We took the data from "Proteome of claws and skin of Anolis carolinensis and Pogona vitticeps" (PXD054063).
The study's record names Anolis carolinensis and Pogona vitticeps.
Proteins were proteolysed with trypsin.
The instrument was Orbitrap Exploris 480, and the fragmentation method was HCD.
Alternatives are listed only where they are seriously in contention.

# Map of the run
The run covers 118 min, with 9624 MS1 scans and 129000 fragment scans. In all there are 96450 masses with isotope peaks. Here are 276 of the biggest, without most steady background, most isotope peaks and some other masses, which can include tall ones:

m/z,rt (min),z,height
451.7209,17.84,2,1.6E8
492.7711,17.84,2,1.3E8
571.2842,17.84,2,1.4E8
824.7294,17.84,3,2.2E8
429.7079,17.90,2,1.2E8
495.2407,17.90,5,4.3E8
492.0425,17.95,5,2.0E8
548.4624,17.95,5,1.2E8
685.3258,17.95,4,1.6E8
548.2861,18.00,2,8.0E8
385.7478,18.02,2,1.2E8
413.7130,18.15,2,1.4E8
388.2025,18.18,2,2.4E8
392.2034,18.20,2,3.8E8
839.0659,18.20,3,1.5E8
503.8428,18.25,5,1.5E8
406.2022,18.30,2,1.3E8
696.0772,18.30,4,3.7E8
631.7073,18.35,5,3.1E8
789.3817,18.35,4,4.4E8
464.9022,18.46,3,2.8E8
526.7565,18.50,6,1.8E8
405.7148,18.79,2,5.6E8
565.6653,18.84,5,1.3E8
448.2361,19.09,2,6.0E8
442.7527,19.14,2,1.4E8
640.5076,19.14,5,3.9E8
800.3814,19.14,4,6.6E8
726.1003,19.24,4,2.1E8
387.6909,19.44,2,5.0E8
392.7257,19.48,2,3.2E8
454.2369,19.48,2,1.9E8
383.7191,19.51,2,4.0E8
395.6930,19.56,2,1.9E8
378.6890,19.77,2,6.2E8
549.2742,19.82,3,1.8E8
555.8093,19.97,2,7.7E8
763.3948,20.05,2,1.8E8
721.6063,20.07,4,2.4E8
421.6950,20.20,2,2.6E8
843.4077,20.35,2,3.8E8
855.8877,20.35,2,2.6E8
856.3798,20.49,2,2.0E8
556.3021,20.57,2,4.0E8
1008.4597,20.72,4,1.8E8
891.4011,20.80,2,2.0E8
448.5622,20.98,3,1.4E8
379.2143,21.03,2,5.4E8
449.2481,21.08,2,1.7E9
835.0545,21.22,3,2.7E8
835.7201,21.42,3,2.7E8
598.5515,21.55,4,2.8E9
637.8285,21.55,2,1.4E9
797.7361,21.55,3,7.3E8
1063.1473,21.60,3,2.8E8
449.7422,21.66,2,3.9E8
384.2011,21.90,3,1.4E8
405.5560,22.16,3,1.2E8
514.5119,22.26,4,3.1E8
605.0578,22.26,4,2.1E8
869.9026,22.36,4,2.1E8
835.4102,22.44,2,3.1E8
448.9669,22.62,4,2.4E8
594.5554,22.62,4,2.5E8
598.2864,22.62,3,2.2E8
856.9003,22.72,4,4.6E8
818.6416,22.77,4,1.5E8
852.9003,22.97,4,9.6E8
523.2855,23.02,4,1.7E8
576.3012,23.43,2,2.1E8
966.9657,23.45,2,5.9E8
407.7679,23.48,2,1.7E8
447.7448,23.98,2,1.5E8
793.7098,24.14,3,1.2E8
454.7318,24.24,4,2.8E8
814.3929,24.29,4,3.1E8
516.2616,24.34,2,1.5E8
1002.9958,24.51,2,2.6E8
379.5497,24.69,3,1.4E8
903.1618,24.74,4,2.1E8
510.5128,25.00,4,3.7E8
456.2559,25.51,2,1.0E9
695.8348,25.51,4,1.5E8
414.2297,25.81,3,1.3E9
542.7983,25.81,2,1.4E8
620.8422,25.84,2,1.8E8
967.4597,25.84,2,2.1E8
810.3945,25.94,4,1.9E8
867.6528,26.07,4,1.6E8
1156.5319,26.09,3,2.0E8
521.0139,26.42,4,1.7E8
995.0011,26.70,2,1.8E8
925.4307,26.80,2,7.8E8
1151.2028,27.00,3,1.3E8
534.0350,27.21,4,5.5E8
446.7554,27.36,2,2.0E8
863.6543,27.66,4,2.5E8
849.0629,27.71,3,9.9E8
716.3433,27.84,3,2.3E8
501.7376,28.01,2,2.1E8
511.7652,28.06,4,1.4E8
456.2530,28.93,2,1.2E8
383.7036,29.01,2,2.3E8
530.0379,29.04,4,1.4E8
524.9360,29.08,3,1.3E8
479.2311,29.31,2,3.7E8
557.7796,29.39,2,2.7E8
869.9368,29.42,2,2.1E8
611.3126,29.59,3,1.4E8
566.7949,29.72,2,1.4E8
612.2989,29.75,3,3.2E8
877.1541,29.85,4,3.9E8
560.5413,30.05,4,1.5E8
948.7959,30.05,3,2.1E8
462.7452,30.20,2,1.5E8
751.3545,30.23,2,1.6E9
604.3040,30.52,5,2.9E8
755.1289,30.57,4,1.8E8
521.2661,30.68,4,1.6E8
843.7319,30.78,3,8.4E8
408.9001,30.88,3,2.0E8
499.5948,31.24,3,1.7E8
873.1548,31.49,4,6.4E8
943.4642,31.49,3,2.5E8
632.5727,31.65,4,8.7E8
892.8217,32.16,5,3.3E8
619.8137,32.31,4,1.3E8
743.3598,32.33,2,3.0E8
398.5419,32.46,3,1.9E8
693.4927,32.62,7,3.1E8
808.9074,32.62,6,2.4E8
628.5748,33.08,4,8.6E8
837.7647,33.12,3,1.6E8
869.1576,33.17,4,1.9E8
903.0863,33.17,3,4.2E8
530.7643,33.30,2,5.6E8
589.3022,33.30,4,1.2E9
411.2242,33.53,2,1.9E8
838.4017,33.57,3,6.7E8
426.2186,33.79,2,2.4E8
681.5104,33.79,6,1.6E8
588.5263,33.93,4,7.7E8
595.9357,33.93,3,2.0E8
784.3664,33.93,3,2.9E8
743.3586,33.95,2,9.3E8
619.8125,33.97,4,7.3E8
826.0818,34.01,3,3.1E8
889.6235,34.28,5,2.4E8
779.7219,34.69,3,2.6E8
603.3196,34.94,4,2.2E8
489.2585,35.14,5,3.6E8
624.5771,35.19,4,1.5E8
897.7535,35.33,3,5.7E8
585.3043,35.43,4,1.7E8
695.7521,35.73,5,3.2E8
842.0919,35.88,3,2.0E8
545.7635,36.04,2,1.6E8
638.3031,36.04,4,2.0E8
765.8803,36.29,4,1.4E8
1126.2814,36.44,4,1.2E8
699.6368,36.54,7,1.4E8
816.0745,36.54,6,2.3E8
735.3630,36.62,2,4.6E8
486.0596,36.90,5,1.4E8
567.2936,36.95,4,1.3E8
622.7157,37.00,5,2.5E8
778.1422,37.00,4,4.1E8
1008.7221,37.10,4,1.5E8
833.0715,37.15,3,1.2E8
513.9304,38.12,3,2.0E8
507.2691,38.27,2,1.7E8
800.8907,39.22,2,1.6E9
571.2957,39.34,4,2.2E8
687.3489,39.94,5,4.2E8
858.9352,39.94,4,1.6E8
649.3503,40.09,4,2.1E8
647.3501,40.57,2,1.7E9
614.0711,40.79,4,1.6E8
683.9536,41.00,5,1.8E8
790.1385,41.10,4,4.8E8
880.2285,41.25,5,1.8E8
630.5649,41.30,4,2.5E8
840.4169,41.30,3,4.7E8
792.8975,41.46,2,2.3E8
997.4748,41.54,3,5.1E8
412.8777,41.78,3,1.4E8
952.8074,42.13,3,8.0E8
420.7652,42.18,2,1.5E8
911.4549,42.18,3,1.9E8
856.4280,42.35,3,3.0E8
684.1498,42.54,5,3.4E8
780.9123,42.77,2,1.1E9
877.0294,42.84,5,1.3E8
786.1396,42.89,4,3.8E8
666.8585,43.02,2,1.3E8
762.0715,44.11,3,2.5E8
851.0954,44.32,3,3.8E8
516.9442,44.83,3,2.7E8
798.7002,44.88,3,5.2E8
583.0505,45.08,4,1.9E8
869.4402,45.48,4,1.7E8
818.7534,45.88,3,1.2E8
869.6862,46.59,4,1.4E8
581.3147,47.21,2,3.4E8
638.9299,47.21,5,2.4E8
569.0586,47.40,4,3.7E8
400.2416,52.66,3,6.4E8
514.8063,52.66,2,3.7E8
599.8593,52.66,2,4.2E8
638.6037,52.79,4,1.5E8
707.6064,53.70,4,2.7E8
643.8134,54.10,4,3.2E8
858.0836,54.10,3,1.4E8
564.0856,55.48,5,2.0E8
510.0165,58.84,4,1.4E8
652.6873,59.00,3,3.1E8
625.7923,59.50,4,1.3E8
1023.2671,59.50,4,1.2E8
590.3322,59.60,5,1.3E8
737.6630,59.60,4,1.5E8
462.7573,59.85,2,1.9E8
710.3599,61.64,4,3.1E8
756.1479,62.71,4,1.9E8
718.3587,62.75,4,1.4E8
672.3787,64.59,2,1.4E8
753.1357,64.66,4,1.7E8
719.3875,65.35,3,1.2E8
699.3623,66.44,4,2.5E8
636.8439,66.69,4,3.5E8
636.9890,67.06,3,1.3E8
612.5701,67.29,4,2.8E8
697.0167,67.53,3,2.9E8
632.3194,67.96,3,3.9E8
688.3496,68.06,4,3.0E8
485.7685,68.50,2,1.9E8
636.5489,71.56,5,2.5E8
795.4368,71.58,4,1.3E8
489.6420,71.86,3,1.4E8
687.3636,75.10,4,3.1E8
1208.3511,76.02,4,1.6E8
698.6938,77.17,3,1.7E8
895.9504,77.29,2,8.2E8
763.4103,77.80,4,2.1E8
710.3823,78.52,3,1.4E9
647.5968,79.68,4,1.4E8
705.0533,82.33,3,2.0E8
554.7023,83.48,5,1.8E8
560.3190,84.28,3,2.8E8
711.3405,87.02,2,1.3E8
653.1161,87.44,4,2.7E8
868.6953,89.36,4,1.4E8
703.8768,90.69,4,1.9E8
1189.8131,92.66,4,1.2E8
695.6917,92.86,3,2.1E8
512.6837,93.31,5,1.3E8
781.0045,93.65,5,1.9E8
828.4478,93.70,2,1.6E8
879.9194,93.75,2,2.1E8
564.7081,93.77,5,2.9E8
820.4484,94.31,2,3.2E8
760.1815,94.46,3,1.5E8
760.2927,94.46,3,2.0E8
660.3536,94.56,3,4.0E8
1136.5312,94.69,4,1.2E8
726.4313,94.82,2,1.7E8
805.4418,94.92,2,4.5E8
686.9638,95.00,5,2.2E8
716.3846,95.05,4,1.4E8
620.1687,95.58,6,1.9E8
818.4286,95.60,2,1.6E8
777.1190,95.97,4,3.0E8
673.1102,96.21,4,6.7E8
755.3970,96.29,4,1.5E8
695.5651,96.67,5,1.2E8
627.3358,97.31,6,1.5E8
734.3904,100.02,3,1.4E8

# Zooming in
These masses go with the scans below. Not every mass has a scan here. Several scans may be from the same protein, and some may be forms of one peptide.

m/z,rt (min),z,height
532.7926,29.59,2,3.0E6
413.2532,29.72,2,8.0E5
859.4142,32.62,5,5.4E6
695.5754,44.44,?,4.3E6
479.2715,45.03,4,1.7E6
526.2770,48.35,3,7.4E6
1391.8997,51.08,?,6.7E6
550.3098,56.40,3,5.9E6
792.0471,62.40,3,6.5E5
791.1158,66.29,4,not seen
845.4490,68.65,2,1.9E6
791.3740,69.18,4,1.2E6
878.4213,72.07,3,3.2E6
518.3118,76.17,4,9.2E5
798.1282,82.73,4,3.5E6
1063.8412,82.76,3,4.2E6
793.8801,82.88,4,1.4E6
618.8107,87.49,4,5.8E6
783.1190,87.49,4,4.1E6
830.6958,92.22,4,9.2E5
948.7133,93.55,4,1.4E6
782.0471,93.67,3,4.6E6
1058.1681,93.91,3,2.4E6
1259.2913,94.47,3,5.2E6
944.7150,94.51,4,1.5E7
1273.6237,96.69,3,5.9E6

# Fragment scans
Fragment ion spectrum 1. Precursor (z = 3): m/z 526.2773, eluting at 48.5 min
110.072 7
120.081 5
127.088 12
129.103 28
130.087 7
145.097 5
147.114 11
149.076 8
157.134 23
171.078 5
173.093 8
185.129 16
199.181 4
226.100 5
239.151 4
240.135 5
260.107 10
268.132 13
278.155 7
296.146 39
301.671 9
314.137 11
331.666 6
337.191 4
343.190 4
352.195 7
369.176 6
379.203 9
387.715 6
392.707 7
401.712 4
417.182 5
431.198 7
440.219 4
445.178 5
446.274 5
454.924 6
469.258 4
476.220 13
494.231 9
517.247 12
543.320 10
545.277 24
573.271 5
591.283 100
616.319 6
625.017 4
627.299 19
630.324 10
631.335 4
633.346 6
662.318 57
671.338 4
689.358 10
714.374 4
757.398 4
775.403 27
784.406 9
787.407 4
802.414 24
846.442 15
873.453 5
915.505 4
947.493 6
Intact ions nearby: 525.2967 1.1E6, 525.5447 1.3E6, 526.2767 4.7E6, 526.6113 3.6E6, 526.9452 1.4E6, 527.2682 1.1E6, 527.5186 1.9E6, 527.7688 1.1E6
Peak annotations: y1 +K = 147.11; y2 +M = 278.16; y3 +T = 379.20; y4 +S[+27.9949] = 494.23; y5 +P = 591.28; y5^2 = 296.15; y6 +A = 662.32; y6^2 = 331.67; y7 +L = 775.40; y8 +A = 846.44; y9 +T = 947.49; b2 +MQ = 260.11; b4 +KE = 517.25; b5 +I = 630.32; b7 +TA = 802.41; b7^2 = 401.71; b8 +L = 915.51; y1-H2O = 129.10; y1-NH3 = 130.09; y4-H2O = 476.22; y5-H2O = 573.27; y7-H2O = 757.40; b7-H2O = 784.41; b7-H2O^2 = 392.71; int(TA-CO) = 145.10; int(AL-CO) = 157.13; int(TA) = 173.09; int(AL) = 185.13; int(PS[+27.9949]T) = 314.14; int(PS[+27.9949]TM) = 445.18
Peptide: MQKEITALAPS[+27.9949]TMK
Reliability: 85%
Also possible: anything else (15%)

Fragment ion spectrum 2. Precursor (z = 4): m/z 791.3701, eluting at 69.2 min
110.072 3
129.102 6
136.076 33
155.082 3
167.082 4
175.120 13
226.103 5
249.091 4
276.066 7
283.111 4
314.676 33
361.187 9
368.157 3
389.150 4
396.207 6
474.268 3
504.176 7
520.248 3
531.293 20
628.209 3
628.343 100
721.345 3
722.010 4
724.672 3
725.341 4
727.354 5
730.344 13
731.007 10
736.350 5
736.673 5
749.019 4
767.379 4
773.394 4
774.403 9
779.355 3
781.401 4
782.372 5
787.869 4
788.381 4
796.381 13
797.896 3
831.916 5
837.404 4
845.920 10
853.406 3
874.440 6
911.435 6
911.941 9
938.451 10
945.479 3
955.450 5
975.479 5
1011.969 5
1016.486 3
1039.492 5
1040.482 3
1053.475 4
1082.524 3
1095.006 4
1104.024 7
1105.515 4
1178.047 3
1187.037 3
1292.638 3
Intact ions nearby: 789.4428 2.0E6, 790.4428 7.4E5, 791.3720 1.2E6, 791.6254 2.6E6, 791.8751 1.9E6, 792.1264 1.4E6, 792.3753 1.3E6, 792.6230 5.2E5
Peak annotations: y1 +R = 175.12; y3 +AD = 361.19; y4 +I = 474.27; y5 +G = 531.29; y6 +P = 628.34; y6^2 = 314.68; y7^2 +Y = 396.21; y8 +M[+15.9949] = 938.45; y9 +T = 1039.49; y9^2 = 520.25; b2 +C[+57.0215]D = 276.07; b3 +I = 389.15; b4 +D = 504.18; b8 = 1016.49; b10 +LY = 1292.64; b13^2 +ANN = 796.38; b14^2 +V = 845.92; b15^2 +M = 911.44; b18^2 +SGG = 1011.97; y7-H2O = 773.39; y8-CH4SO = 874.44; y22-NH3^2 = 1187.04; b13-NH3^2 = 787.87; b14-NH3^2 = 837.40; b20-H2O^2 = 1104.02; int(PG) = 155.08; int(TM[+15.9949]) = 249.09; imm. Y = 136.08; b15^2 isotope = 911.94
Peptide: C[+57.0215]DIDIRKDLYANNVMSGGTTM[+15.9949]YPGIADR
Reliability: 90%

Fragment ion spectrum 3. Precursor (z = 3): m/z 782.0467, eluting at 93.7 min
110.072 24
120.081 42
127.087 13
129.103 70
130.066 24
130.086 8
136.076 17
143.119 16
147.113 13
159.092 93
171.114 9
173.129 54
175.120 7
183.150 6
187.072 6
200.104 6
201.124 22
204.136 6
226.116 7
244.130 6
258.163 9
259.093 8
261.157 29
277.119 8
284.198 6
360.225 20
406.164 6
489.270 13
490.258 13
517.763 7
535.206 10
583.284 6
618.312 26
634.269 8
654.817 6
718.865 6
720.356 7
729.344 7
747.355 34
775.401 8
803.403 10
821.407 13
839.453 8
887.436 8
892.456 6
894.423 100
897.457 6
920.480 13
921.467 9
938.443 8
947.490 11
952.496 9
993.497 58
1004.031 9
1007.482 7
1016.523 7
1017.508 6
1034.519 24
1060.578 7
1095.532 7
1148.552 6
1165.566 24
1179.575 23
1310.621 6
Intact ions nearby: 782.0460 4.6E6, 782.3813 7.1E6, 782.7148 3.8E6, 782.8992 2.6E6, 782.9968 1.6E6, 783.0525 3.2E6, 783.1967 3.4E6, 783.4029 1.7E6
Peak annotations: y1 +K = 147.11; y2 +G = 204.14; y3 +G = 261.16; y4 +V = 360.23; y5 +E = 489.27; y6 +E = 618.31; y7 +E = 747.36; y8 +F = 894.42; y9 +V = 993.50; y10 +W = 1179.58; y11 +M = 1310.62; b6 = 720.36; b7 +T = 821.41; b8 +V = 920.48; b9 +N = 1034.52; b9^2 = 517.76; b10 +M = 1165.57; b10^2 = 583.28; y1-H2O = 129.10; y1-NH3 = 130.09; y3-NH3 = 244.13; y7-H2O = 729.34; b7-H2O = 803.40; a2 = 201.12; int(EE) = 259.09; int(FE) = 277.12; int(FEE) = 406.16; int(FEEE) = 535.21; imm. F = 120.08; imm. W = 159.09
Peptide: LDKFDTTVNMWVFEEEVGGK
Reliability: 99%

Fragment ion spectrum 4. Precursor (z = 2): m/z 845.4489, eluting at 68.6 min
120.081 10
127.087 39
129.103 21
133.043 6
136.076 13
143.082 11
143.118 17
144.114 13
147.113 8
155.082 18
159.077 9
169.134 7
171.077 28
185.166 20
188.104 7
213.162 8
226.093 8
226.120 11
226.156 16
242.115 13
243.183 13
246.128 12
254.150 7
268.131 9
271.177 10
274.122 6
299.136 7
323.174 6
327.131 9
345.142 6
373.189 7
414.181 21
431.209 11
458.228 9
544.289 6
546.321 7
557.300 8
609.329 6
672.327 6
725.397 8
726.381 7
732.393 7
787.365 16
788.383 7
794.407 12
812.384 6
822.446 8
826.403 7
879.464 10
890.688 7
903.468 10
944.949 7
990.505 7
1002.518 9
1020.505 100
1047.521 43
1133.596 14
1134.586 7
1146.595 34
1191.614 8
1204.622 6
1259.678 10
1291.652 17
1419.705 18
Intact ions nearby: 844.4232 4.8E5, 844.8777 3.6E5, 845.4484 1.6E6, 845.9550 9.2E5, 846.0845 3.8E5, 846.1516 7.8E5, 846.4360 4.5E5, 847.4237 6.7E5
Peak annotations: y1 +K = 147.11; y6 = 546.32; y9 +GNW = 903.47; y10 +S = 990.51; y11 +G = 1047.52; y12 +V = 1146.60; y13 +I = 1259.68; y14 +C[+57.0215] = 1419.71; b2 +K[+43.0058]V = 271.18; b3 +C[+57.0215] = 431.21; b4 +I = 544.29; y1-H2O = 129.10; b2-NH3 = 254.15; b3-NH3 = 414.18; a1 = 144.11; a2 = 243.18; int(VC[+57.0215]I) = 373.19; imm. C(cam) = 133.04
Peptide: K[+43.0058]VC[+57.0215]IVGSGNWGSAIAK
Reliability: 90%

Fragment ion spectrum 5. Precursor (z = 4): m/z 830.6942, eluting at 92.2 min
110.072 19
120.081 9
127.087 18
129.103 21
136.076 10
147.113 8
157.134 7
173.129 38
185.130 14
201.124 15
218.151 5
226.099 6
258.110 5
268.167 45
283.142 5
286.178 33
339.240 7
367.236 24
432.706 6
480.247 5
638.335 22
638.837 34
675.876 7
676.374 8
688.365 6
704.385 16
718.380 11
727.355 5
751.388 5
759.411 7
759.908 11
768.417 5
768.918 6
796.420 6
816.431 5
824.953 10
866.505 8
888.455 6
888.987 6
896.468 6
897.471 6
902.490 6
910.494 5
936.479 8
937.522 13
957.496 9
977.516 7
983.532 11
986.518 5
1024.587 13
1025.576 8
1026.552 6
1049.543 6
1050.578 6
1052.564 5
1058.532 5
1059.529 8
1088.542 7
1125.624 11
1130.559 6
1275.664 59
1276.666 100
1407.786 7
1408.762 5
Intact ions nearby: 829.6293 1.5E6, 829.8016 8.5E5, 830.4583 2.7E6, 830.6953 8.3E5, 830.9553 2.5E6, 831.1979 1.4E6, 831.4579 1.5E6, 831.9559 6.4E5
Peak annotations: y1 +K = 147.11; y7 = 866.51; y9 +SA = 1024.59; y10 +T = 1125.62; y12^2 +PQ = 675.88; y13 +G = 1407.79; y13^2 = 704.39; y14^2 +Q = 768.42; y15^2 +L = 824.95; y16^2 +K[+43.0058] = 910.49; b2 +SI = 201.12; b8 = 957.50; b9 +M = 1088.54; b16^3 = 638.34; b28^3 = 1058.53; y1-H2O = 129.10; y14-H2O^2 = 759.41; y14-NH3^2 = 759.91; y15-NH3^2 = 816.43; a2 = 173.13; int(QGP) = 283.14; imm. H = 110.07; y12^2 isotope = 676.37; y14^2 isotope = 768.92
Peptide: SIEQLEKEMLNGQK[+43.0058]LQGPQTSAELNHILK
Reliability: 35%
Also possible: anything else (65%)

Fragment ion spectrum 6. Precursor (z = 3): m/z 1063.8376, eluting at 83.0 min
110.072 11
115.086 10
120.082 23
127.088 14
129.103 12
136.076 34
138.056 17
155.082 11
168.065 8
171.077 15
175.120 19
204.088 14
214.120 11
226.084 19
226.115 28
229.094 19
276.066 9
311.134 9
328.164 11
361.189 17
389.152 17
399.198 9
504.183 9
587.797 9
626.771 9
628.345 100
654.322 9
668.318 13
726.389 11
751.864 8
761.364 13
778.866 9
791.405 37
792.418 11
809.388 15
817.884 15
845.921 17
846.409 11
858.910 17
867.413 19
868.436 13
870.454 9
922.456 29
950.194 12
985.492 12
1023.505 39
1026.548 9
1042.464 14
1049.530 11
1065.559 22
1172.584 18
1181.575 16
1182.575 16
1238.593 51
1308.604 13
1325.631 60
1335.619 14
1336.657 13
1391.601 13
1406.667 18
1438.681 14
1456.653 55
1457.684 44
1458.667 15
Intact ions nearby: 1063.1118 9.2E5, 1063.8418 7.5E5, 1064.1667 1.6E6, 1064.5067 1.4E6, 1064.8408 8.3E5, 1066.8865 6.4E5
Relative to scan 2, this peptide measures about 27.04 Da heavier. Recurring here: scan 2's b2, b3, b4, y1, y3 and y6.
Peak annotations: y1 +R = 175.12; y3 +AD = 361.19; y6 +PGI = 628.35; y7 +Y = 791.41; y8 +M = 922.46; y9 +T = 1023.51; y11 +GT = 1181.58; y12 +G = 1238.59; y13 +S = 1325.63; y14 +M = 1456.65; b2 +C[+57.0215]D = 276.07; b3 +I = 389.15; b4 +D = 504.18; b9 = 1172.58; b10 +Y = 1335.62; b10^2 = 668.32; b11 +A = 1406.67; b13^2 +NN = 817.88; b14^2 +V = 867.41; y13-NH3 = 1308.60; y13-H2O^2 = 654.32; y14-H2O = 1438.68; b8-NH3 = 1042.46; b12-H2O^2 = 751.86; b13-NH3^2 = 809.39; b14-NH3^2 = 858.91; int(PG-CO) = 127.09; int(PG) = 155.08; int(NV) = 214.12; int(NN) = 229.09; int(NNV) = 328.16; int(ANNV) = 399.20; imm. Y = 136.08; y11 isotope = 1182.58
Peptide: C[+57.0215]DIDIRK[+43.0058]DLYANNVMSGGTTMYPGIADR
Reliability: 85%
Also possible: anything else (15%)

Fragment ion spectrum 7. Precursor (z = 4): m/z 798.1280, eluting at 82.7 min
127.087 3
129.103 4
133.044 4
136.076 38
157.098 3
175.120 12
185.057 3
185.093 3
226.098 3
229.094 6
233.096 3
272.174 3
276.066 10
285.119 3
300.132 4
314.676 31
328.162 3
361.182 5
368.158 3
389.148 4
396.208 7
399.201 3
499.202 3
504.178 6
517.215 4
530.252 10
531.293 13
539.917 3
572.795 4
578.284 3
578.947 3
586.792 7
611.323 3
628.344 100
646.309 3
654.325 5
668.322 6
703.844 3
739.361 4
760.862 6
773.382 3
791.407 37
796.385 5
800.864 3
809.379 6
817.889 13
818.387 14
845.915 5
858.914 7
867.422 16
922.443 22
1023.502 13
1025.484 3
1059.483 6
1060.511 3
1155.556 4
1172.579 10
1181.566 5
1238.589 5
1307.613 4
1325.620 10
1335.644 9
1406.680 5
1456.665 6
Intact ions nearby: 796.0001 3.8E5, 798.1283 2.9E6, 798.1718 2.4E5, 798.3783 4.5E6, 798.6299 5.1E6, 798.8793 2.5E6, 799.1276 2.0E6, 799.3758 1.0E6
Same neutral mass as scan 6, in a different charge state and at about the same time. Recurring here: scan 6's y6, y7, y8, y9, y11, y12, y13 and y14.
Peak annotations: y1 +R = 175.12; y3 +AD = 361.18; y5 +GI = 531.29; y6 +P = 628.34; y6^2 = 314.68; y7 +Y = 791.41; y7^2 = 396.21; y8 +M = 922.44; y9 +T = 1023.50; y11 +GT = 1181.57; y12 +G = 1238.59; y13 +S = 1325.62; y14 +M = 1456.67; b2 +C[+57.0215]D = 276.07; b3 +I = 389.15; b4 +D = 504.18; b8^2 = 530.25; b9 +L = 1172.58; b9^2 = 586.79; b10 +Y = 1335.64; b10^2 = 668.32; b11 +A = 1406.68; b11^2 = 703.84; b12^2 +N = 760.86; b13^2 +N = 817.89; b14^2 +V = 867.42; y6-NH3 = 611.32; y13-H2O = 1307.61; b9-NH3 = 1155.56; b9-NH3^2 = 578.28; b13-NH3^2 = 809.38; b14-NH3^2 = 858.91; a1 = 133.04; int(NN) = 229.09; int(TM) = 233.10; int(ANN) = 300.13; int(NNV) = 328.16; int(ANNV) = 399.20; imm. Y = 136.08; b13^2 isotope = 818.39
Peptide: C[+57.0215]DIDIRK[+43.0058]DLYANNVMSGGTTMYPGIADR
Reliability: 80%
Also possible: anything else (20%)

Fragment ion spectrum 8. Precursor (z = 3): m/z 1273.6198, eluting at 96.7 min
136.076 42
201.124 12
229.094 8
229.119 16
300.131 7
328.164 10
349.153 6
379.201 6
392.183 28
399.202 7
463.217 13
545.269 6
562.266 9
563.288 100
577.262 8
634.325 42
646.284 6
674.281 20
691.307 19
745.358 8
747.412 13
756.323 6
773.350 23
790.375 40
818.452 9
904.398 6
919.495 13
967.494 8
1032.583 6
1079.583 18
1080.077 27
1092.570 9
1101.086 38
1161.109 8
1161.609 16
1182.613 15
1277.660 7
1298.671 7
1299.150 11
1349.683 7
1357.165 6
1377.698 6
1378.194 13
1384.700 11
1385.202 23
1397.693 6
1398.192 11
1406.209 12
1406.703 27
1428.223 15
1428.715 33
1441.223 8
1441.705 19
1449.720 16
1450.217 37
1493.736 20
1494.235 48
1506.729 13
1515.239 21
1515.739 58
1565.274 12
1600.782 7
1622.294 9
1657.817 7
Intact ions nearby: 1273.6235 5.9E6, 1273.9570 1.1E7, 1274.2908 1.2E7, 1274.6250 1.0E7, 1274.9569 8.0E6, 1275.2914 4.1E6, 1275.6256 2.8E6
Peak annotations: y3 +TMK = 379.20; y5 +PS = 563.29; y6 +A = 634.33; y7 +L = 747.41; y8 +A = 818.45; y9 +T = 919.50; y10 +I = 1032.58; y11 +E = 1161.61; y17^2 = 967.49; y20^2 +PGI = 1101.09; y21^2 +Y = 1182.61; y23^2 +TM = 1298.67; y25^2 +GT = 1377.70; y26^2 +G = 1406.21; y27^2 +S = 1449.72; y28^2 +M = 1515.24; b2 +DL = 229.12; b3 +Y = 392.18; b4 +A = 463.22; b5 +N = 577.26; b6 +N = 691.31; b7 +V = 790.38; y5-H2O = 545.27; y20-NH3^2 = 1092.57; y26-NH3^2 = 1397.69; y27-NH3^2 = 1441.22; y28-NH3^2 = 1506.73; b6-NH3 = 674.28; b7-NH3 = 773.35; b8-NH3 = 904.40; a2 = 201.12; int(NN) = 229.09; int(ANN) = 300.13; int(NNV) = 328.16; int(YAN) = 349.15; int(ANNV) = 399.20; imm. Y = 136.08; y25^2 isotope = 1378.19; y26-NH3^2 isotope = 1398.19; y26^2 isotope = 1406.70; y27^2 isotope = 1450.22; y28^2 isotope = 1515.74
Peptide: DLYANNVMSGGTTMYPGIADRMQK[+43.0058]EITALAPSTMK
Reliability: 75%
Also possible: anything else (25%)

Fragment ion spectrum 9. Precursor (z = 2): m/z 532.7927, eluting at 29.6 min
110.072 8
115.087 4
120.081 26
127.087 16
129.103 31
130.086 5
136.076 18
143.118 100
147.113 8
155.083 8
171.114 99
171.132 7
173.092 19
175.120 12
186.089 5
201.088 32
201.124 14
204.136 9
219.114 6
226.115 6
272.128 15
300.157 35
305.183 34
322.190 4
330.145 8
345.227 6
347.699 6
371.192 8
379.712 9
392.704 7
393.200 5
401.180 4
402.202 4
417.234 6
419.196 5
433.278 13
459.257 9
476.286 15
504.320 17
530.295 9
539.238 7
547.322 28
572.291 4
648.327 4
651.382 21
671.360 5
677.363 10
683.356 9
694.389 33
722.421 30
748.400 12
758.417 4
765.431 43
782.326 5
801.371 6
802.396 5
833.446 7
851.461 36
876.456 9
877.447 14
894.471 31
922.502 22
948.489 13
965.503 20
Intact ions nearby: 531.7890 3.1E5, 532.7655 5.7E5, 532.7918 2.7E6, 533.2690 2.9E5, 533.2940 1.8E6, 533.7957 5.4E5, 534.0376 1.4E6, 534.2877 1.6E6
Peak annotations: y1 +K = 147.11; y2 +G = 204.14; y3 +T = 305.18; y4 +K[+43.0058] = 476.29; y5 +A = 547.32; y6 +F = 694.39; y6^2 = 347.70; y7 +A = 765.43; y8 +E = 894.47; y9 +A = 965.50; b2 +VA = 171.11; b3 +E = 300.16; b4 +A = 371.19; y1-H2O = 129.10; y1-NH3 = 130.09; y4-NH3 = 459.26; y5-NH3 = 530.30; y6-NH3 = 677.36; y7-NH3 = 748.40; y8-H2O = 876.46; y8-NH3 = 877.45; y9-NH3 = 948.49; a2 = 143.12; int(AE-CO) = 173.09; int(AE) = 201.09; int(AF) = 219.11; int(AEA) = 272.13; int(AEAF) = 419.20; imm. F = 120.08
Peptide: VAEAFAK[+43.0058]TGK
Reliability: 90%

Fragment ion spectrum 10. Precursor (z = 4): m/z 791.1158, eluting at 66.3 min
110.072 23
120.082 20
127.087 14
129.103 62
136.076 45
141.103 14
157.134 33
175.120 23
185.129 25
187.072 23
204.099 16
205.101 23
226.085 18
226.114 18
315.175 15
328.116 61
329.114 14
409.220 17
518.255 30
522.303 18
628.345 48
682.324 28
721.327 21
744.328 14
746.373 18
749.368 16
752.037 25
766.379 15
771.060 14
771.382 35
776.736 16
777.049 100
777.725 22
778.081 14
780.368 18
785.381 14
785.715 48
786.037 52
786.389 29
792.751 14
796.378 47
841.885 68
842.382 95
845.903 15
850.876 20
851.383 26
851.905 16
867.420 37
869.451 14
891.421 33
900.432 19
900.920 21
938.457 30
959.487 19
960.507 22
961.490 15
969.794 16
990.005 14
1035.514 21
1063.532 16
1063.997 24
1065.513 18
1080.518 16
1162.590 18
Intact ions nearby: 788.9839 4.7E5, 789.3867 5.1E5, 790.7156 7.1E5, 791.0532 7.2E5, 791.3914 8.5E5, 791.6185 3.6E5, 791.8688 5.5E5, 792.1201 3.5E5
Peak annotations: y1 +R = 175.12; y3 +YA = 409.22; y4 +I = 522.30; y5 +C[+57.0215] = 682.32; y6 +N = 796.38; y7 +A = 867.42; y8 +A = 938.46; y9 +P = 1035.51; y9^2 = 518.26; y23^3 = 891.42; b14^2 = 850.88; b15^2 +V = 900.43; b14-H2O^2 = 841.89; b14-NH3^2 = 842.38; a2 = 205.10; int(PDD) = 328.12; imm. H = 110.07; imm. Y = 136.08; b14^2 isotope = 851.38
Peptide: TMEQLTDHHYETLTVPDDPAANC[+57.0215]IYAR
Reliability: 90%

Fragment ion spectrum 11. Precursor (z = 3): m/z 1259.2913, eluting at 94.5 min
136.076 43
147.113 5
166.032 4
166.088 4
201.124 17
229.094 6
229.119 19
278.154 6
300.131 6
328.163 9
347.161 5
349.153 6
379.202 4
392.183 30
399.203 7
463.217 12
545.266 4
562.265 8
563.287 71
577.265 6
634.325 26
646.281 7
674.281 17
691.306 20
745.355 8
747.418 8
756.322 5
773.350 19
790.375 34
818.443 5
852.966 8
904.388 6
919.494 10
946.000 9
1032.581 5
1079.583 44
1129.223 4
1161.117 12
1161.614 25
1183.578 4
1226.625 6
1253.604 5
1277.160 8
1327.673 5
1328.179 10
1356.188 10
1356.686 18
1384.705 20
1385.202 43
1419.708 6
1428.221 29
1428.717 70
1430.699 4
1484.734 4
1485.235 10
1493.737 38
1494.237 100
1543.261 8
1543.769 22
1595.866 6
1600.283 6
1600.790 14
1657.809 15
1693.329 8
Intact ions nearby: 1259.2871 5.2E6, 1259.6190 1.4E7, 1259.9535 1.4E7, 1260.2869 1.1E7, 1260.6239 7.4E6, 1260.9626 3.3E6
Compared with scan 1, the neutral mass is about 2199.04 Da heavier. Shared peaks include that scan's y1, y2 and y3.
Peak annotations: y1 +K = 147.11; y2 +M = 278.15; y3 +T = 379.20; y5 +PS = 563.29; y6 +A = 634.33; y7 +L = 747.42; y8 +A = 818.44; y9 +T = 919.49; y10 +I = 1032.58; y11 +E = 1161.61; y15^2 = 852.97; y17^2 +AD = 946.00; y20^2 +PGI = 1079.58; y21^2 +Y = 1161.12; y22^2 +M = 1226.63; y23^2 +T = 1277.16; y24^2 +T = 1327.67; y25^2 +G = 1356.19; y26^2 +G = 1384.71; y27^2 +S = 1428.22; y28^2 +M = 1493.74; y29^2 +V = 1543.26; y30^2 +N = 1600.28; b2 +DL = 229.12; b3 +Y = 392.18; b4 +A = 463.22; b5 +N = 577.27; b6 +N = 691.31; b7 +V = 790.38; y27-NH3^2 = 1419.71; y28-H2O^2 = 1484.73; y28-NH3^2 = 1485.24; b6-NH3 = 674.28; b7-NH3 = 773.35; b8-NH3 = 904.39; a2 = 201.12; precursor-NH3^3 = 1253.60; int(NN) = 229.09; int(ANN) = 300.13; int(NNV) = 328.16; int(YAN) = 349.15; imm. Y = 136.08; y24^2 isotope = 1328.18; y25^2 isotope = 1356.69; y26^2 isotope = 1385.20; y27^2 isotope = 1428.72; y28^2 isotope = 1494.24; y29^2 isotope = 1543.77; y30^2 isotope = 1600.79
Peptide: DLYANNVMSGGTTMYPGIADRMQKEITALAPSTMK
Reliability: 90%

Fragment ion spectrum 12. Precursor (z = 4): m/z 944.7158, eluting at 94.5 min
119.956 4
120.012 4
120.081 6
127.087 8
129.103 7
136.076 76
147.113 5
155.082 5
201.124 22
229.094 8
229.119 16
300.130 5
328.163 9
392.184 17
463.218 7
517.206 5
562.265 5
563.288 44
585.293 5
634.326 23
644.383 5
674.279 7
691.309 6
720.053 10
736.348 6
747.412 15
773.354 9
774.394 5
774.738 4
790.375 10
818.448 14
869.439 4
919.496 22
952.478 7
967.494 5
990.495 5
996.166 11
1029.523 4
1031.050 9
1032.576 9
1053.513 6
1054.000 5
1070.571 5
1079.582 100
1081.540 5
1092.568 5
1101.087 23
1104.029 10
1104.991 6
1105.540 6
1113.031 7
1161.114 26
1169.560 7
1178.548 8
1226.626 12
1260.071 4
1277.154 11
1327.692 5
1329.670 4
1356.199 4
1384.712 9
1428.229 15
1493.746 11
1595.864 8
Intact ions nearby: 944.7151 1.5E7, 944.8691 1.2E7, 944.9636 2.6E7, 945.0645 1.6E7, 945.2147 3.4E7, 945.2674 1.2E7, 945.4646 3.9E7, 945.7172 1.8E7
The same neutral mass as scan 11, in a different charge state and at about the same time. Shared peaks include that scan's y21^2, y22^2, y23^2, y24^2, y25^2, y26^2, y27^2 and y28^2.
Peak annotations: y1 +K = 147.11; y5 = 563.29; y6 +A = 634.33; y7 +L = 747.41; y8 +A = 818.45; y9 +T = 919.50; y10 +I = 1032.58; y19^2 = 1031.05; y20^2 +P = 1079.58; y20^3 = 720.05; y21^2 +Y = 1161.11; y22^2 +M = 1226.63; y23^2 +T = 1277.15; y24^2 +T = 1327.69; y25^2 +G = 1356.20; y26^2 +G = 1384.71; y27^2 +S = 1428.23; y27^3 = 952.48; y28^2 +M = 1493.75; y28^3 = 996.17; b2 +DL = 229.12; b3 +Y = 392.18; b4 +A = 463.22; b6 +NN = 691.31; b7 +V = 790.38; y1-H2O = 129.10; y20-H2O^2 = 1070.57; b6-NH3 = 674.28; b7-NH3 = 773.35; a2 = 201.12; int(PG-CO) = 127.09; int(PG) = 155.08; int(NN) = 229.09; int(ANN) = 300.13; int(NNV) = 328.16; imm. Y = 136.08
Peptide: DLYANNVMSGGTTMYPGIADRMQKEITALAPSTMK
Reliability: 99%

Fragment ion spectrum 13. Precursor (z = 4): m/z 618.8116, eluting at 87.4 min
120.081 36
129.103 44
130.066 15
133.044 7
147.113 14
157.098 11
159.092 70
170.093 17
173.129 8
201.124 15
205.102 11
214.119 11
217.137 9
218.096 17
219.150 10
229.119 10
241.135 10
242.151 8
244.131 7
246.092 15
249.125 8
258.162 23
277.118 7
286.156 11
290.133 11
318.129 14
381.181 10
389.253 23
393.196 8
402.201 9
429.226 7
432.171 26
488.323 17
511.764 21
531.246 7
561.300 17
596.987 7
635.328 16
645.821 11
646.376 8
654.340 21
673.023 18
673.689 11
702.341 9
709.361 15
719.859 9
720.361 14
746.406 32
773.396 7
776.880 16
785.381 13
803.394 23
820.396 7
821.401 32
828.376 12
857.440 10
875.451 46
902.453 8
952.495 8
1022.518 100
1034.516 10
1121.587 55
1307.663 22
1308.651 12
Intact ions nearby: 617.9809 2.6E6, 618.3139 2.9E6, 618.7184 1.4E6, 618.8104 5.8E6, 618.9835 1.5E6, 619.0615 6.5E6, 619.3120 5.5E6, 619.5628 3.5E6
Relative to scan 3, the neutral mass is about 128.10 Da heavier. Recurring here: that scan's b6, b7, b9 and y1. Shifted by that mass: scan 3's y3 to 389.25 (y4 here), y4 to 488.32 (y5 here), y6 to 746.41 (y7 here), y7 to 875.45 (y8 here), y8 to 1022.52 (y9 here).
Peak annotations: y1 +K = 147.11; y4 +GGK = 389.25; y5 +V = 488.32; y7 +EE = 746.41; y8 +E = 875.45; y9 +F = 1022.52; y9^2 = 511.76; y10 +V = 1121.59; y10^2 = 561.30; y11 +W = 1307.66; y11^2 = 654.34; y12^2 +M = 719.86; y13^2 +N = 776.88; b2 +LD = 229.12; b6 = 720.36; b7 +T = 821.40; b9 +VN = 1034.52; y1-H2O = 129.10; y8-H2O = 857.44; y8-H2O^2 = 429.23; y11-NH3^2 = 645.82; b4-NH3^2 = 244.13; b6-H2O = 702.34; b7-H2O = 803.39; b7-H2O^2 = 402.20; b8-H2O = 902.45; a2 = 201.12; int(VG) = 157.10; int(VN) = 214.12; int(NM-CO) = 218.10; int(NM) = 246.09; int(FE-CO) = 249.13; int(WV-CO) = 258.16; int(FE) = 277.12; int(WV) = 286.16; int(MW-CO) = 290.13; int(MW) = 318.13; int(NMW) = 432.17; imm. F = 120.08; imm. W = 159.09
Peptide: LDKFDTTVNMWVFEEEVGGKK
Reliability: 99%

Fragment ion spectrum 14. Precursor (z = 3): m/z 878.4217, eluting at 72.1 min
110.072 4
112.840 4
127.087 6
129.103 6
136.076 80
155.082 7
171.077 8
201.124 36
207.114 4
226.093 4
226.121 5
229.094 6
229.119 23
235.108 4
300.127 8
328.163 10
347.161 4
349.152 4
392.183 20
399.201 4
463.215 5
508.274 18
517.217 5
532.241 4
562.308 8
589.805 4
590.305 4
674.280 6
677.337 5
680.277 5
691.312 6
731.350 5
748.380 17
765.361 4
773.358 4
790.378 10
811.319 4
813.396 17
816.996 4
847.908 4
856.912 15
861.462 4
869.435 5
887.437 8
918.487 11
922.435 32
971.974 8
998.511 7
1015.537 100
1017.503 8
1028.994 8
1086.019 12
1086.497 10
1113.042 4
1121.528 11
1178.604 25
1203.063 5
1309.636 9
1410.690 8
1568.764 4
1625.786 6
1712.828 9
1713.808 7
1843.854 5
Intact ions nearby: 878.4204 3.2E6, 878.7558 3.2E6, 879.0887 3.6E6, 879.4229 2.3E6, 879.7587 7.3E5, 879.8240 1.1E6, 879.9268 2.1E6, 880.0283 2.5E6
Compared with scan 12, this peptide measures about 1142.59 Da lighter. The peaks in common include scan 12's b2, b3, b4, b6 and b7. Shifted by that mass, divided by the ion's charge: scan 12's y20^2 to 508.27 (y9^2 here), y21^2 to 589.81 (y10^2 here), y28^2 to 922.44 (y17^2 here).
Peak annotations: y5 = 677.34; y6 +A = 748.38; y7 +I = 861.46; y8 +G = 918.49; y9 +P = 1015.54; y9^2 = 508.27; y10 +Y = 1178.60; y10^2 = 589.81; y11 +M = 1309.64; y12 +T = 1410.69; y14 +GT = 1568.76; y15 +G = 1625.79; y15^2 = 813.40; y16 +S = 1712.83; y16^2 = 856.91; y17 +M = 1843.85; y17^2 = 922.44; y18^2 +V = 971.97; y19^2 +N = 1028.99; y20^2 +N = 1086.02; y21^2 +A = 1121.53; y22^2 +Y = 1203.06; b2 +DL = 229.12; b3 +Y = 392.18; b4 +A = 463.22; b6 +NN = 691.31; b7 +V = 790.38; y1-H2O = 129.10; y6-NH3 = 731.35; y9-NH3 = 998.51; y16-H2O^2 = 847.91; b6-NH3 = 674.28; b7-NH3 = 773.36; a2 = 201.12; int(PG-CO) = 127.09; int(PG) = 155.08; int(YA-CO) = 207.11; int(NN) = 229.09; int(YA) = 235.11; int(NNV) = 328.16; int(YAN) = 349.15; int(ANNV) = 399.20; imm. Y = 136.08; y10^2 isotope = 590.31
Peptide: DLYANNVMSGGTTMYPGIADRMQK
Reliability: 90%

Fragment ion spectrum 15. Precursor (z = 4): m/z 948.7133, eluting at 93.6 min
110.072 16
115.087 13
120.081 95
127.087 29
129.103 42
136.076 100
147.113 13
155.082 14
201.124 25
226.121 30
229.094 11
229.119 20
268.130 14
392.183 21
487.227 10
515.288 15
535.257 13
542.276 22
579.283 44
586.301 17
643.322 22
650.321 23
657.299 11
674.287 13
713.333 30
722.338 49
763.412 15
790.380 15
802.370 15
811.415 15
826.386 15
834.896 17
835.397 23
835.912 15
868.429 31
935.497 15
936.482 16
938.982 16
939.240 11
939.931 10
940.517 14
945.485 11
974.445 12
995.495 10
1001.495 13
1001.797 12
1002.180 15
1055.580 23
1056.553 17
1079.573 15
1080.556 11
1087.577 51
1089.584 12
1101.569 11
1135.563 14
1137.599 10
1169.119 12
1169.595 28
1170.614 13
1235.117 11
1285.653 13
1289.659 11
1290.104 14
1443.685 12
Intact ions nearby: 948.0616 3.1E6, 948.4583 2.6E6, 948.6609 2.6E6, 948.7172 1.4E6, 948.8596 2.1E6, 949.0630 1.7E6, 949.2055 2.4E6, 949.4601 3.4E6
Relative to scan 11, the neutral mass is about 15.97 Da heavier. Shared peaks include that scan's b2, b3, b7 and y1. Moved by the same mass, divided by the ion's charge: that scan's y20^2 to 1087.58, y21^2 to 1169.12.
Peak annotations: y1 +K = 147.11; y5 = 579.28; y6 +A = 650.32; y7 +L = 763.41; y9 +TA = 935.50; y20^2 = 1087.58; y21^2 +Y = 1169.12; y28^3 = 1001.50; b2 +DL = 229.12; b3 +Y = 392.18; b7 = 790.38; y1-H2O = 129.10; y5-CH4SO = 515.29; y17-NH3^2 = 945.49; y20-CH4SO^2 = 1055.58; b6-NH3 = 674.29; a2 = 201.12; imm. Y = 136.08
Peptide: DLYANNVMSGGTTMYPGIADRMQKEITALAPSTM[+15.9949]K
Reliability: 90%

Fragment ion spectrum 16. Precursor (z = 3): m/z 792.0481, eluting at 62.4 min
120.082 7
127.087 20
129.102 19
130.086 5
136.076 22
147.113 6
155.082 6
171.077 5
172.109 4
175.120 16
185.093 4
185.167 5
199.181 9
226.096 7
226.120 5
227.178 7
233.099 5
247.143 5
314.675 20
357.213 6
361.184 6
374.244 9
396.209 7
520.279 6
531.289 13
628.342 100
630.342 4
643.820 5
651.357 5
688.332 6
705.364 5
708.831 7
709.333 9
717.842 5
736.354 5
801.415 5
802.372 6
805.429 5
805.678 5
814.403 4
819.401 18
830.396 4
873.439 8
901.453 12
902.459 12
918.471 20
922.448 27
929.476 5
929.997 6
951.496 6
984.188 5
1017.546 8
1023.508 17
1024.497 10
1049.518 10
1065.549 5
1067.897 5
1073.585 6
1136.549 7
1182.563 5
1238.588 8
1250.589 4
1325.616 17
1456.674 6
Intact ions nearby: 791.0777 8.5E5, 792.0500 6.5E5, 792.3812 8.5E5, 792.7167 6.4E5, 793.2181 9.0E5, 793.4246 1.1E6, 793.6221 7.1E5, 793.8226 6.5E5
Relative to scan 2, this peptide measures about 788.33 Da lighter. Recurring here: that scan's y1, y3, y5, y6, y6^2 and y7^2.
Peak annotations: y1 +R = 175.12; y3 +AD = 361.18; y5 +GI = 531.29; y6 +P = 628.34; y6^2 = 314.68; y7^2 +Y = 396.21; y8 +M = 922.45; y9 +T = 1023.51; y12 +GGT = 1238.59; y13 +S = 1325.62; y14 +M = 1456.67; b3 +KDL = 357.21; b4 +Y = 520.28; b6 +AN = 705.36; b7 +N = 819.40; b8 +V = 918.47; b9 +M = 1049.52; b10 +S = 1136.55; b12 +GG = 1250.59; b2-H2O = 226.12; b6-NH3 = 688.33; b7-NH3 = 802.37; b8-NH3 = 901.45; b14-H2O^2 = 717.84; int(PG-CO) = 127.09; int(PG) = 155.08; imm. Y = 136.08; b8-NH3 isotope = 902.46
Peptide: KDLYANNVMSGGTTMYPGIADR
Reliability: 99%

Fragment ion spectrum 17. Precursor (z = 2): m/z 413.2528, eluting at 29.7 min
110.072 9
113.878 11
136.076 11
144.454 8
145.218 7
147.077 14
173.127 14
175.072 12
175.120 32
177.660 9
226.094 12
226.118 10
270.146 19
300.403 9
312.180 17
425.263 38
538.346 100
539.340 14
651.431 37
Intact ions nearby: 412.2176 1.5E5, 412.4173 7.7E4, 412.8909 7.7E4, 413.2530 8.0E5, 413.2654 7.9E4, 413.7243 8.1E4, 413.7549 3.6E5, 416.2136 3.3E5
Peak annotations: y1 +R = 175.12; y2 +H = 312.18; y3 +L = 425.26; y4 +L = 538.35; y5 +I = 651.43; b2 +SS = 175.07; b3-H2O = 270.15; a2 = 147.08; imm. H = 110.07
Peptide: SSILLHR
Reliability: 95%

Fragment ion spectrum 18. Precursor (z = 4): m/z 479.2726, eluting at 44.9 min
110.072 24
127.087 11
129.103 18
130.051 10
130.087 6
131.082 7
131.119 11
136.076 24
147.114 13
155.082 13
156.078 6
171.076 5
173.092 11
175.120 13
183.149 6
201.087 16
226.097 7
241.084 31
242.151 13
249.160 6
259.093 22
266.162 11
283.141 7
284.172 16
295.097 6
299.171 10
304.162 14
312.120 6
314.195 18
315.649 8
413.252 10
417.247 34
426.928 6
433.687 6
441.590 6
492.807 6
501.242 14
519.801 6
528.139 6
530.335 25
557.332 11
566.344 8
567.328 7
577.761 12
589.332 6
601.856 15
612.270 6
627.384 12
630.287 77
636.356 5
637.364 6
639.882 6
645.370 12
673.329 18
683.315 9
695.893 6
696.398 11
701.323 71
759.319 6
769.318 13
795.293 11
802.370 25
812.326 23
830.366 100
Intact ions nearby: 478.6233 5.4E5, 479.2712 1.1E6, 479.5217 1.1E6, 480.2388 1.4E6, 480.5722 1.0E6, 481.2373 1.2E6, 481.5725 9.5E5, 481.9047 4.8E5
Peak annotations: y1 +K = 147.11; y2 +H = 284.17; y9^2 = 566.34; y10^2 +A = 601.86; y11^2 +S = 645.37; y12^2 +T = 695.89; b2 +LQ = 242.15; b3 +G = 299.17; y1-H2O = 129.10; y1-NH3 = 130.09; y2-H2O = 266.16; y9-H2O^2 = 557.33; y11-H2O^2 = 636.36; imm. H = 110.07
Peptide: LQGPQTSAELNHILKHK
Reliability: 90%

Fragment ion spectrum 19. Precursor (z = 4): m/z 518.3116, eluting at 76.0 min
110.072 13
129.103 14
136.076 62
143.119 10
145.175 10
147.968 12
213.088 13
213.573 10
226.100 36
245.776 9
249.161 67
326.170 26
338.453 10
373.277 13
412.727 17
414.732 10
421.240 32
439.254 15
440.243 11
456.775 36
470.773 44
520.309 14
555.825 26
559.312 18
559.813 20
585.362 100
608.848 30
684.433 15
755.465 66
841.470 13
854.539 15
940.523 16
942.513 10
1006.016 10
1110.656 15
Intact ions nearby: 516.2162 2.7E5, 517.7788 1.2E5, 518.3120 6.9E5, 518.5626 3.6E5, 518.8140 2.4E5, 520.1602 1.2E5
Peak annotations: y3 +ILK = 373.28; y5 +PD = 585.36; y6 +V = 684.43; y7 +A = 755.47; y8 +V = 854.54; b10^2 = 559.31; b11^2 +V = 608.85; b12^3 +V = 439.25; y1-H2O = 129.10; a2 = 249.16; int(PD) = 213.09; int(PDI) = 326.17; imm. H = 110.07; imm. Y = 136.08; b10^2 isotope = 559.81
Peptide: YLPGHKLPPNVVAVPDILK
Reliability: 45%
Also possible: YLPGHKLPPNVVAVPDLLK (45%)
Leucine and isoleucine cannot be told apart here.

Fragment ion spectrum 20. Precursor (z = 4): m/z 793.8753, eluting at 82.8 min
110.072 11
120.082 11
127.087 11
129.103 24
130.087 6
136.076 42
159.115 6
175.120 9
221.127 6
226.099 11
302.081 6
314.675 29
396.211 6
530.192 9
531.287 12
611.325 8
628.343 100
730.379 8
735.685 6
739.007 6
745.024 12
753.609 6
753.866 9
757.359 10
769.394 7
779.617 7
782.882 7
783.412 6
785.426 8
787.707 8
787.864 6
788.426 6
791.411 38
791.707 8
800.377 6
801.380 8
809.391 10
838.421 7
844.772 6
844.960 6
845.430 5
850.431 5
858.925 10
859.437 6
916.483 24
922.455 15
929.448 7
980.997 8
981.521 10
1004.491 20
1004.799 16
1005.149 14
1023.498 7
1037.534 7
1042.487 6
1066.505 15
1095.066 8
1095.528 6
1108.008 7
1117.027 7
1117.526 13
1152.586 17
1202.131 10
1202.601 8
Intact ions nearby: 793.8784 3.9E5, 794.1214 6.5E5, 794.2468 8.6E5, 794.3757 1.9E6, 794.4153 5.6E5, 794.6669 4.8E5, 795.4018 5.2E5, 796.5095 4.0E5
Peak annotations: y1 +R = 175.12; y5 = 531.29; y6 +P = 628.34; y6^2 = 314.68; y7 +Y = 791.41; y7^2 = 396.21; y8 +M = 922.46; y9 +T = 1023.50; b2 +[+26.0157]-C[+57.0215]D = 302.08; b4 +ID = 530.19; b8 = 1042.49; b13^2 = 809.39; b14^2 +V = 858.93; y6-NH3 = 611.33; b13-H2O^2 = 800.38; b19-H2O^2 = 1066.51; b20-H2O^2 = 1117.03; b20-NH3^2 = 1117.53; imm. Y = 136.08
Peptide: [+26.0157]-C[+57.0215]DIDIRKDLYANNVMSGGTTMYPGIADR
Reliability: 40%
Also possible: anything else (60%)

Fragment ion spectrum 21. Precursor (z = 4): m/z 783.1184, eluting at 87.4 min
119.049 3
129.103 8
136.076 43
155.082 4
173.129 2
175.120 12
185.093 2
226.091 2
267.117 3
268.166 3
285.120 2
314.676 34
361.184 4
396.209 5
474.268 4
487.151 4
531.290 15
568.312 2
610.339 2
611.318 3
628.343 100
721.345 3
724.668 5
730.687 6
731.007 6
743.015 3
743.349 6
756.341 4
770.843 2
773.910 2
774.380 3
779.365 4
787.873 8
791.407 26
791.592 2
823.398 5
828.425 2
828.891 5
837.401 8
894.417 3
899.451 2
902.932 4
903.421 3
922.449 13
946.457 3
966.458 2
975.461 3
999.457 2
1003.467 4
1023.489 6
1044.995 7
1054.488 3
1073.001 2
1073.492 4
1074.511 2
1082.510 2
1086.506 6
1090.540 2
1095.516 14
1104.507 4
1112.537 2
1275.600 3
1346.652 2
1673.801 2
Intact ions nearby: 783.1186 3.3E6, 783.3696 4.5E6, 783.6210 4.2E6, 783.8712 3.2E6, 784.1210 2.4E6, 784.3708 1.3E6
Against scan 2, this peptide measures about 33.01 Da lighter. The peaks in common include scan 2's y1, y3, y4, y5, y6, y6^2 and y7^2.
Peak annotations: y1 +R = 175.12; y3 +AD = 361.18; y4 +I = 474.27; y5 +G = 531.29; y6 +P = 628.34; y6^2 = 314.68; y7 +Y = 791.41; y7^2 = 396.21; y8 +M = 922.45; y9 +T = 1023.49; b4 = 487.15; b6 +IR = 756.34; b8 +KD = 999.46; b9 +L = 1112.54; b10 +Y = 1275.60; b11 +A = 1346.65; b13^2 +NN = 787.87; b14 +V = 1673.80; b14^2 = 837.40; b15^2 +M = 902.93; b18^2 +SGG = 1003.47; b20^2 +TT = 1104.51; y6-H2O = 610.34; y6-NH3 = 611.32; y7-NH3 = 774.38; b9-NH3 = 1095.52; b13-NH3^2 = 779.37; b14-NH3^2 = 828.89; b15-NH3^2 = 894.42; b19-H2O^2 = 1045.00; int(PG) = 155.08; int(PGI) = 268.17; imm. Y = 136.08
Peptide: C[+39.9949]DIDIRKDLYANNVMSGGTTMYPGIADR
Reliability: 70%
Also possible: anything else (30%)

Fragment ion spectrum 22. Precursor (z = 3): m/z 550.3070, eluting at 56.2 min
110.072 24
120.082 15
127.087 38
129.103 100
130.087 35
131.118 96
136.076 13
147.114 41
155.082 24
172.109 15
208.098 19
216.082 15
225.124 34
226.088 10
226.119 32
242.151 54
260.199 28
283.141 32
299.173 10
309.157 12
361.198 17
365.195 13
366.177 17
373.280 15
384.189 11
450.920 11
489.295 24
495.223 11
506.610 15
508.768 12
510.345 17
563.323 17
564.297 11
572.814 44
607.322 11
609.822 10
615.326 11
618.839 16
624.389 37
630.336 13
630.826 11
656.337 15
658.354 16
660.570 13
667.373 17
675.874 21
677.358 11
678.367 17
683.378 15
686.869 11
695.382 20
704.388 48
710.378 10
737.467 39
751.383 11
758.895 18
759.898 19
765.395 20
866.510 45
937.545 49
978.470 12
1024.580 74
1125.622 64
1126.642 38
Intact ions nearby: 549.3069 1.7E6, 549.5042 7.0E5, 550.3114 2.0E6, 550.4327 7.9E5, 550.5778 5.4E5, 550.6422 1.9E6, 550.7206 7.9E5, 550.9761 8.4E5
Relative to scan 18, this peptide measures about 265.16 Da lighter. The peaks in common include scan 18's b2, b3 and y1. Shifted by that mass, divided by the ion's charge: that scan's y12^2 to 563.32 (y10^2 here).
Peak annotations: y1 +K = 147.11; y2 +L = 260.20; y3 +I = 373.28; y4 +H = 510.35; y5 +N = 624.39; y6 +L = 737.47; y7 +E = 866.51; y8 +A = 937.55; y9 +S = 1024.58; y10 +T = 1125.62; y10^2 = 563.32; y12^2 +PQ = 675.87; y12^3 = 450.92; y13^2 +G = 704.39; b2 +LQ = 242.15; b3 +G = 299.17; y1-H2O = 129.10; y1-NH3 = 130.09; y11-NH3^2 = 618.84; y12-NH3^2 = 667.37; y13-H2O^2 = 695.38; y14-NH3^2 = 759.90; b2-NH3 = 225.12; b6-H2O = 607.32; b8-H2O = 765.40; int(GP-CO) = 127.09; int(GP) = 155.08; int(PQ) = 226.12; int(QGP) = 283.14; int(LNH) = 365.20; int(GPQT) = 384.19; imm. H = 110.07
Peptide: LQGPQTSAELNHILK
Reliability: 99%

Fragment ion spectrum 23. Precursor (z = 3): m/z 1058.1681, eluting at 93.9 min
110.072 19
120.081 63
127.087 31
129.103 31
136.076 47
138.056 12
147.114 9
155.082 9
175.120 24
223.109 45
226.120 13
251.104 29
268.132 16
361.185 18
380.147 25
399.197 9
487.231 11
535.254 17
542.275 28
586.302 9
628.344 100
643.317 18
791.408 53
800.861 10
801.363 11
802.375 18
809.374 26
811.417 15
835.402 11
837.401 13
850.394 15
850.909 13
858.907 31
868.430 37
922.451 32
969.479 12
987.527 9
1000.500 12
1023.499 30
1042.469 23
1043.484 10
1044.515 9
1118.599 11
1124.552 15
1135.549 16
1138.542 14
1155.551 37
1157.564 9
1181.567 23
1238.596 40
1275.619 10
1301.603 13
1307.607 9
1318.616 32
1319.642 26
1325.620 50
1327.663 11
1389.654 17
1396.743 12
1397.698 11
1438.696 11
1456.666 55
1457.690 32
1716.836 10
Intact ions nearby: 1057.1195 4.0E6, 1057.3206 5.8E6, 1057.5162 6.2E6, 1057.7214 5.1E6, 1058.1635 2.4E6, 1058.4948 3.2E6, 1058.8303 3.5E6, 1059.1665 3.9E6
Peak annotations: -
Peptide: unknown

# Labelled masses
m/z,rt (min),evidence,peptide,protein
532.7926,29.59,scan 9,VAEAFAK[+43.0058]TGK,GPD1
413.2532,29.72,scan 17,SSILLHR,DDAH2
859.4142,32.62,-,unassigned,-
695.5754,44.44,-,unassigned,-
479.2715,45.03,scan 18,LQGPQTSAELNHILKHK,GPD1
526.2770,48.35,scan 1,MQKEITALAPS[+27.9949]TMK,ACTA1
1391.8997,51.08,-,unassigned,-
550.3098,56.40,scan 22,LQGPQTSAELNHILK,GPD1
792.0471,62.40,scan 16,KDLYANNVMSGGTTMYPGIADR,ACTA1
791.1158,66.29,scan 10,TMEQLTDHHYETLTVPDDPAANC[+57.0215]IYAR,DDAH2
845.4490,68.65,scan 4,K[+43.0058]VC[+57.0215]IVGSGNWGSAIAK,GPD1
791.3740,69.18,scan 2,C[+57.0215]DIDIRKDLYANNVMSGGTTM[+15.9949]YPGIADR,ACTA1
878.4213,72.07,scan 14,DLYANNVMSGGTTMYPGIADRMQK,ACTA1
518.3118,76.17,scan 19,YLPGHKLPPNVVAVPDILK (I or L uncertain),GPD1
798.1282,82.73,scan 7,C[+57.0215]DIDIRK[+43.0058]DLYANNVMSGGTTMYPGIADR (uncertain),"ACTA1, if the peptide is right"
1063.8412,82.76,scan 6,C[+57.0215]DIDIRK[+43.0058]DLYANNVMSGGTTMYPGIADR,ACTA1
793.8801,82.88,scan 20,[+26.0157]-C[+57.0215]DIDIRKDLYANNVMSGGTTMYPGIADR (only a guess),"ACTA1, if the peptide is right"
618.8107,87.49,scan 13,LDKFDTTVNMWVFEEEVGGKK,GPD1
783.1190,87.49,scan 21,C[+39.9949]DIDIRKDLYANNVMSGGTTMYPGIADR (uncertain),"ACTA1, if the peptide is right"
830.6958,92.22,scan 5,SIEQLEKEMLNGQK[+43.0058]LQGPQTSAELNHILK (only a guess),"GPD1, if the peptide is right"
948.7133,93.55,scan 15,DLYANNVMSGGTTMYPGIADRMQKEITALAPSTM[+15.9949]K,ACTA1
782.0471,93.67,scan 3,LDKFDTTVNMWVFEEEVGGK,GPD1
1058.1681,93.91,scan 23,unassigned,-
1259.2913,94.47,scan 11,DLYANNVMSGGTTMYPGIADRMQKEITALAPSTMK,ACTA1
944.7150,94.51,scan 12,DLYANNVMSGGTTMYPGIADRMQKEITALAPSTMK,ACTA1
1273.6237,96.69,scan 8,DLYANNVMSGGTTMYPGIADRMQK[+43.0058]EITALAPSTMK (uncertain),"ACTA1, if the peptide is right"

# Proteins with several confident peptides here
- Scans 1, 2, 6, 11, 12, 14, 15 and 16: 5 peptides of Actin, alpha skeletal muscle (ACTA1, A0A6J0T852). These scans cover residues 287-328 of its 377 residues. Scans 7, 8, 20 and 21 may belong here too.
- Scans 3, 4, 9, 13, 18, 19 and 22: 7 peptides of Glycerol-3-phosphate dehydrogenase [NAD(+)] (GPD1, A0A6J0SY60). These scans cover residues 5-20, 29-49, 63-81, 273-282 and 297-313 of its 349 residues. Scan 5 may belong here too.
- Scans 10 and 17: 2 peptides of Hydrolase DDAH2 (DDAH2, A0ABM5FIF0). These scans cover residues 201-227 and 232-238 of its 286 residues.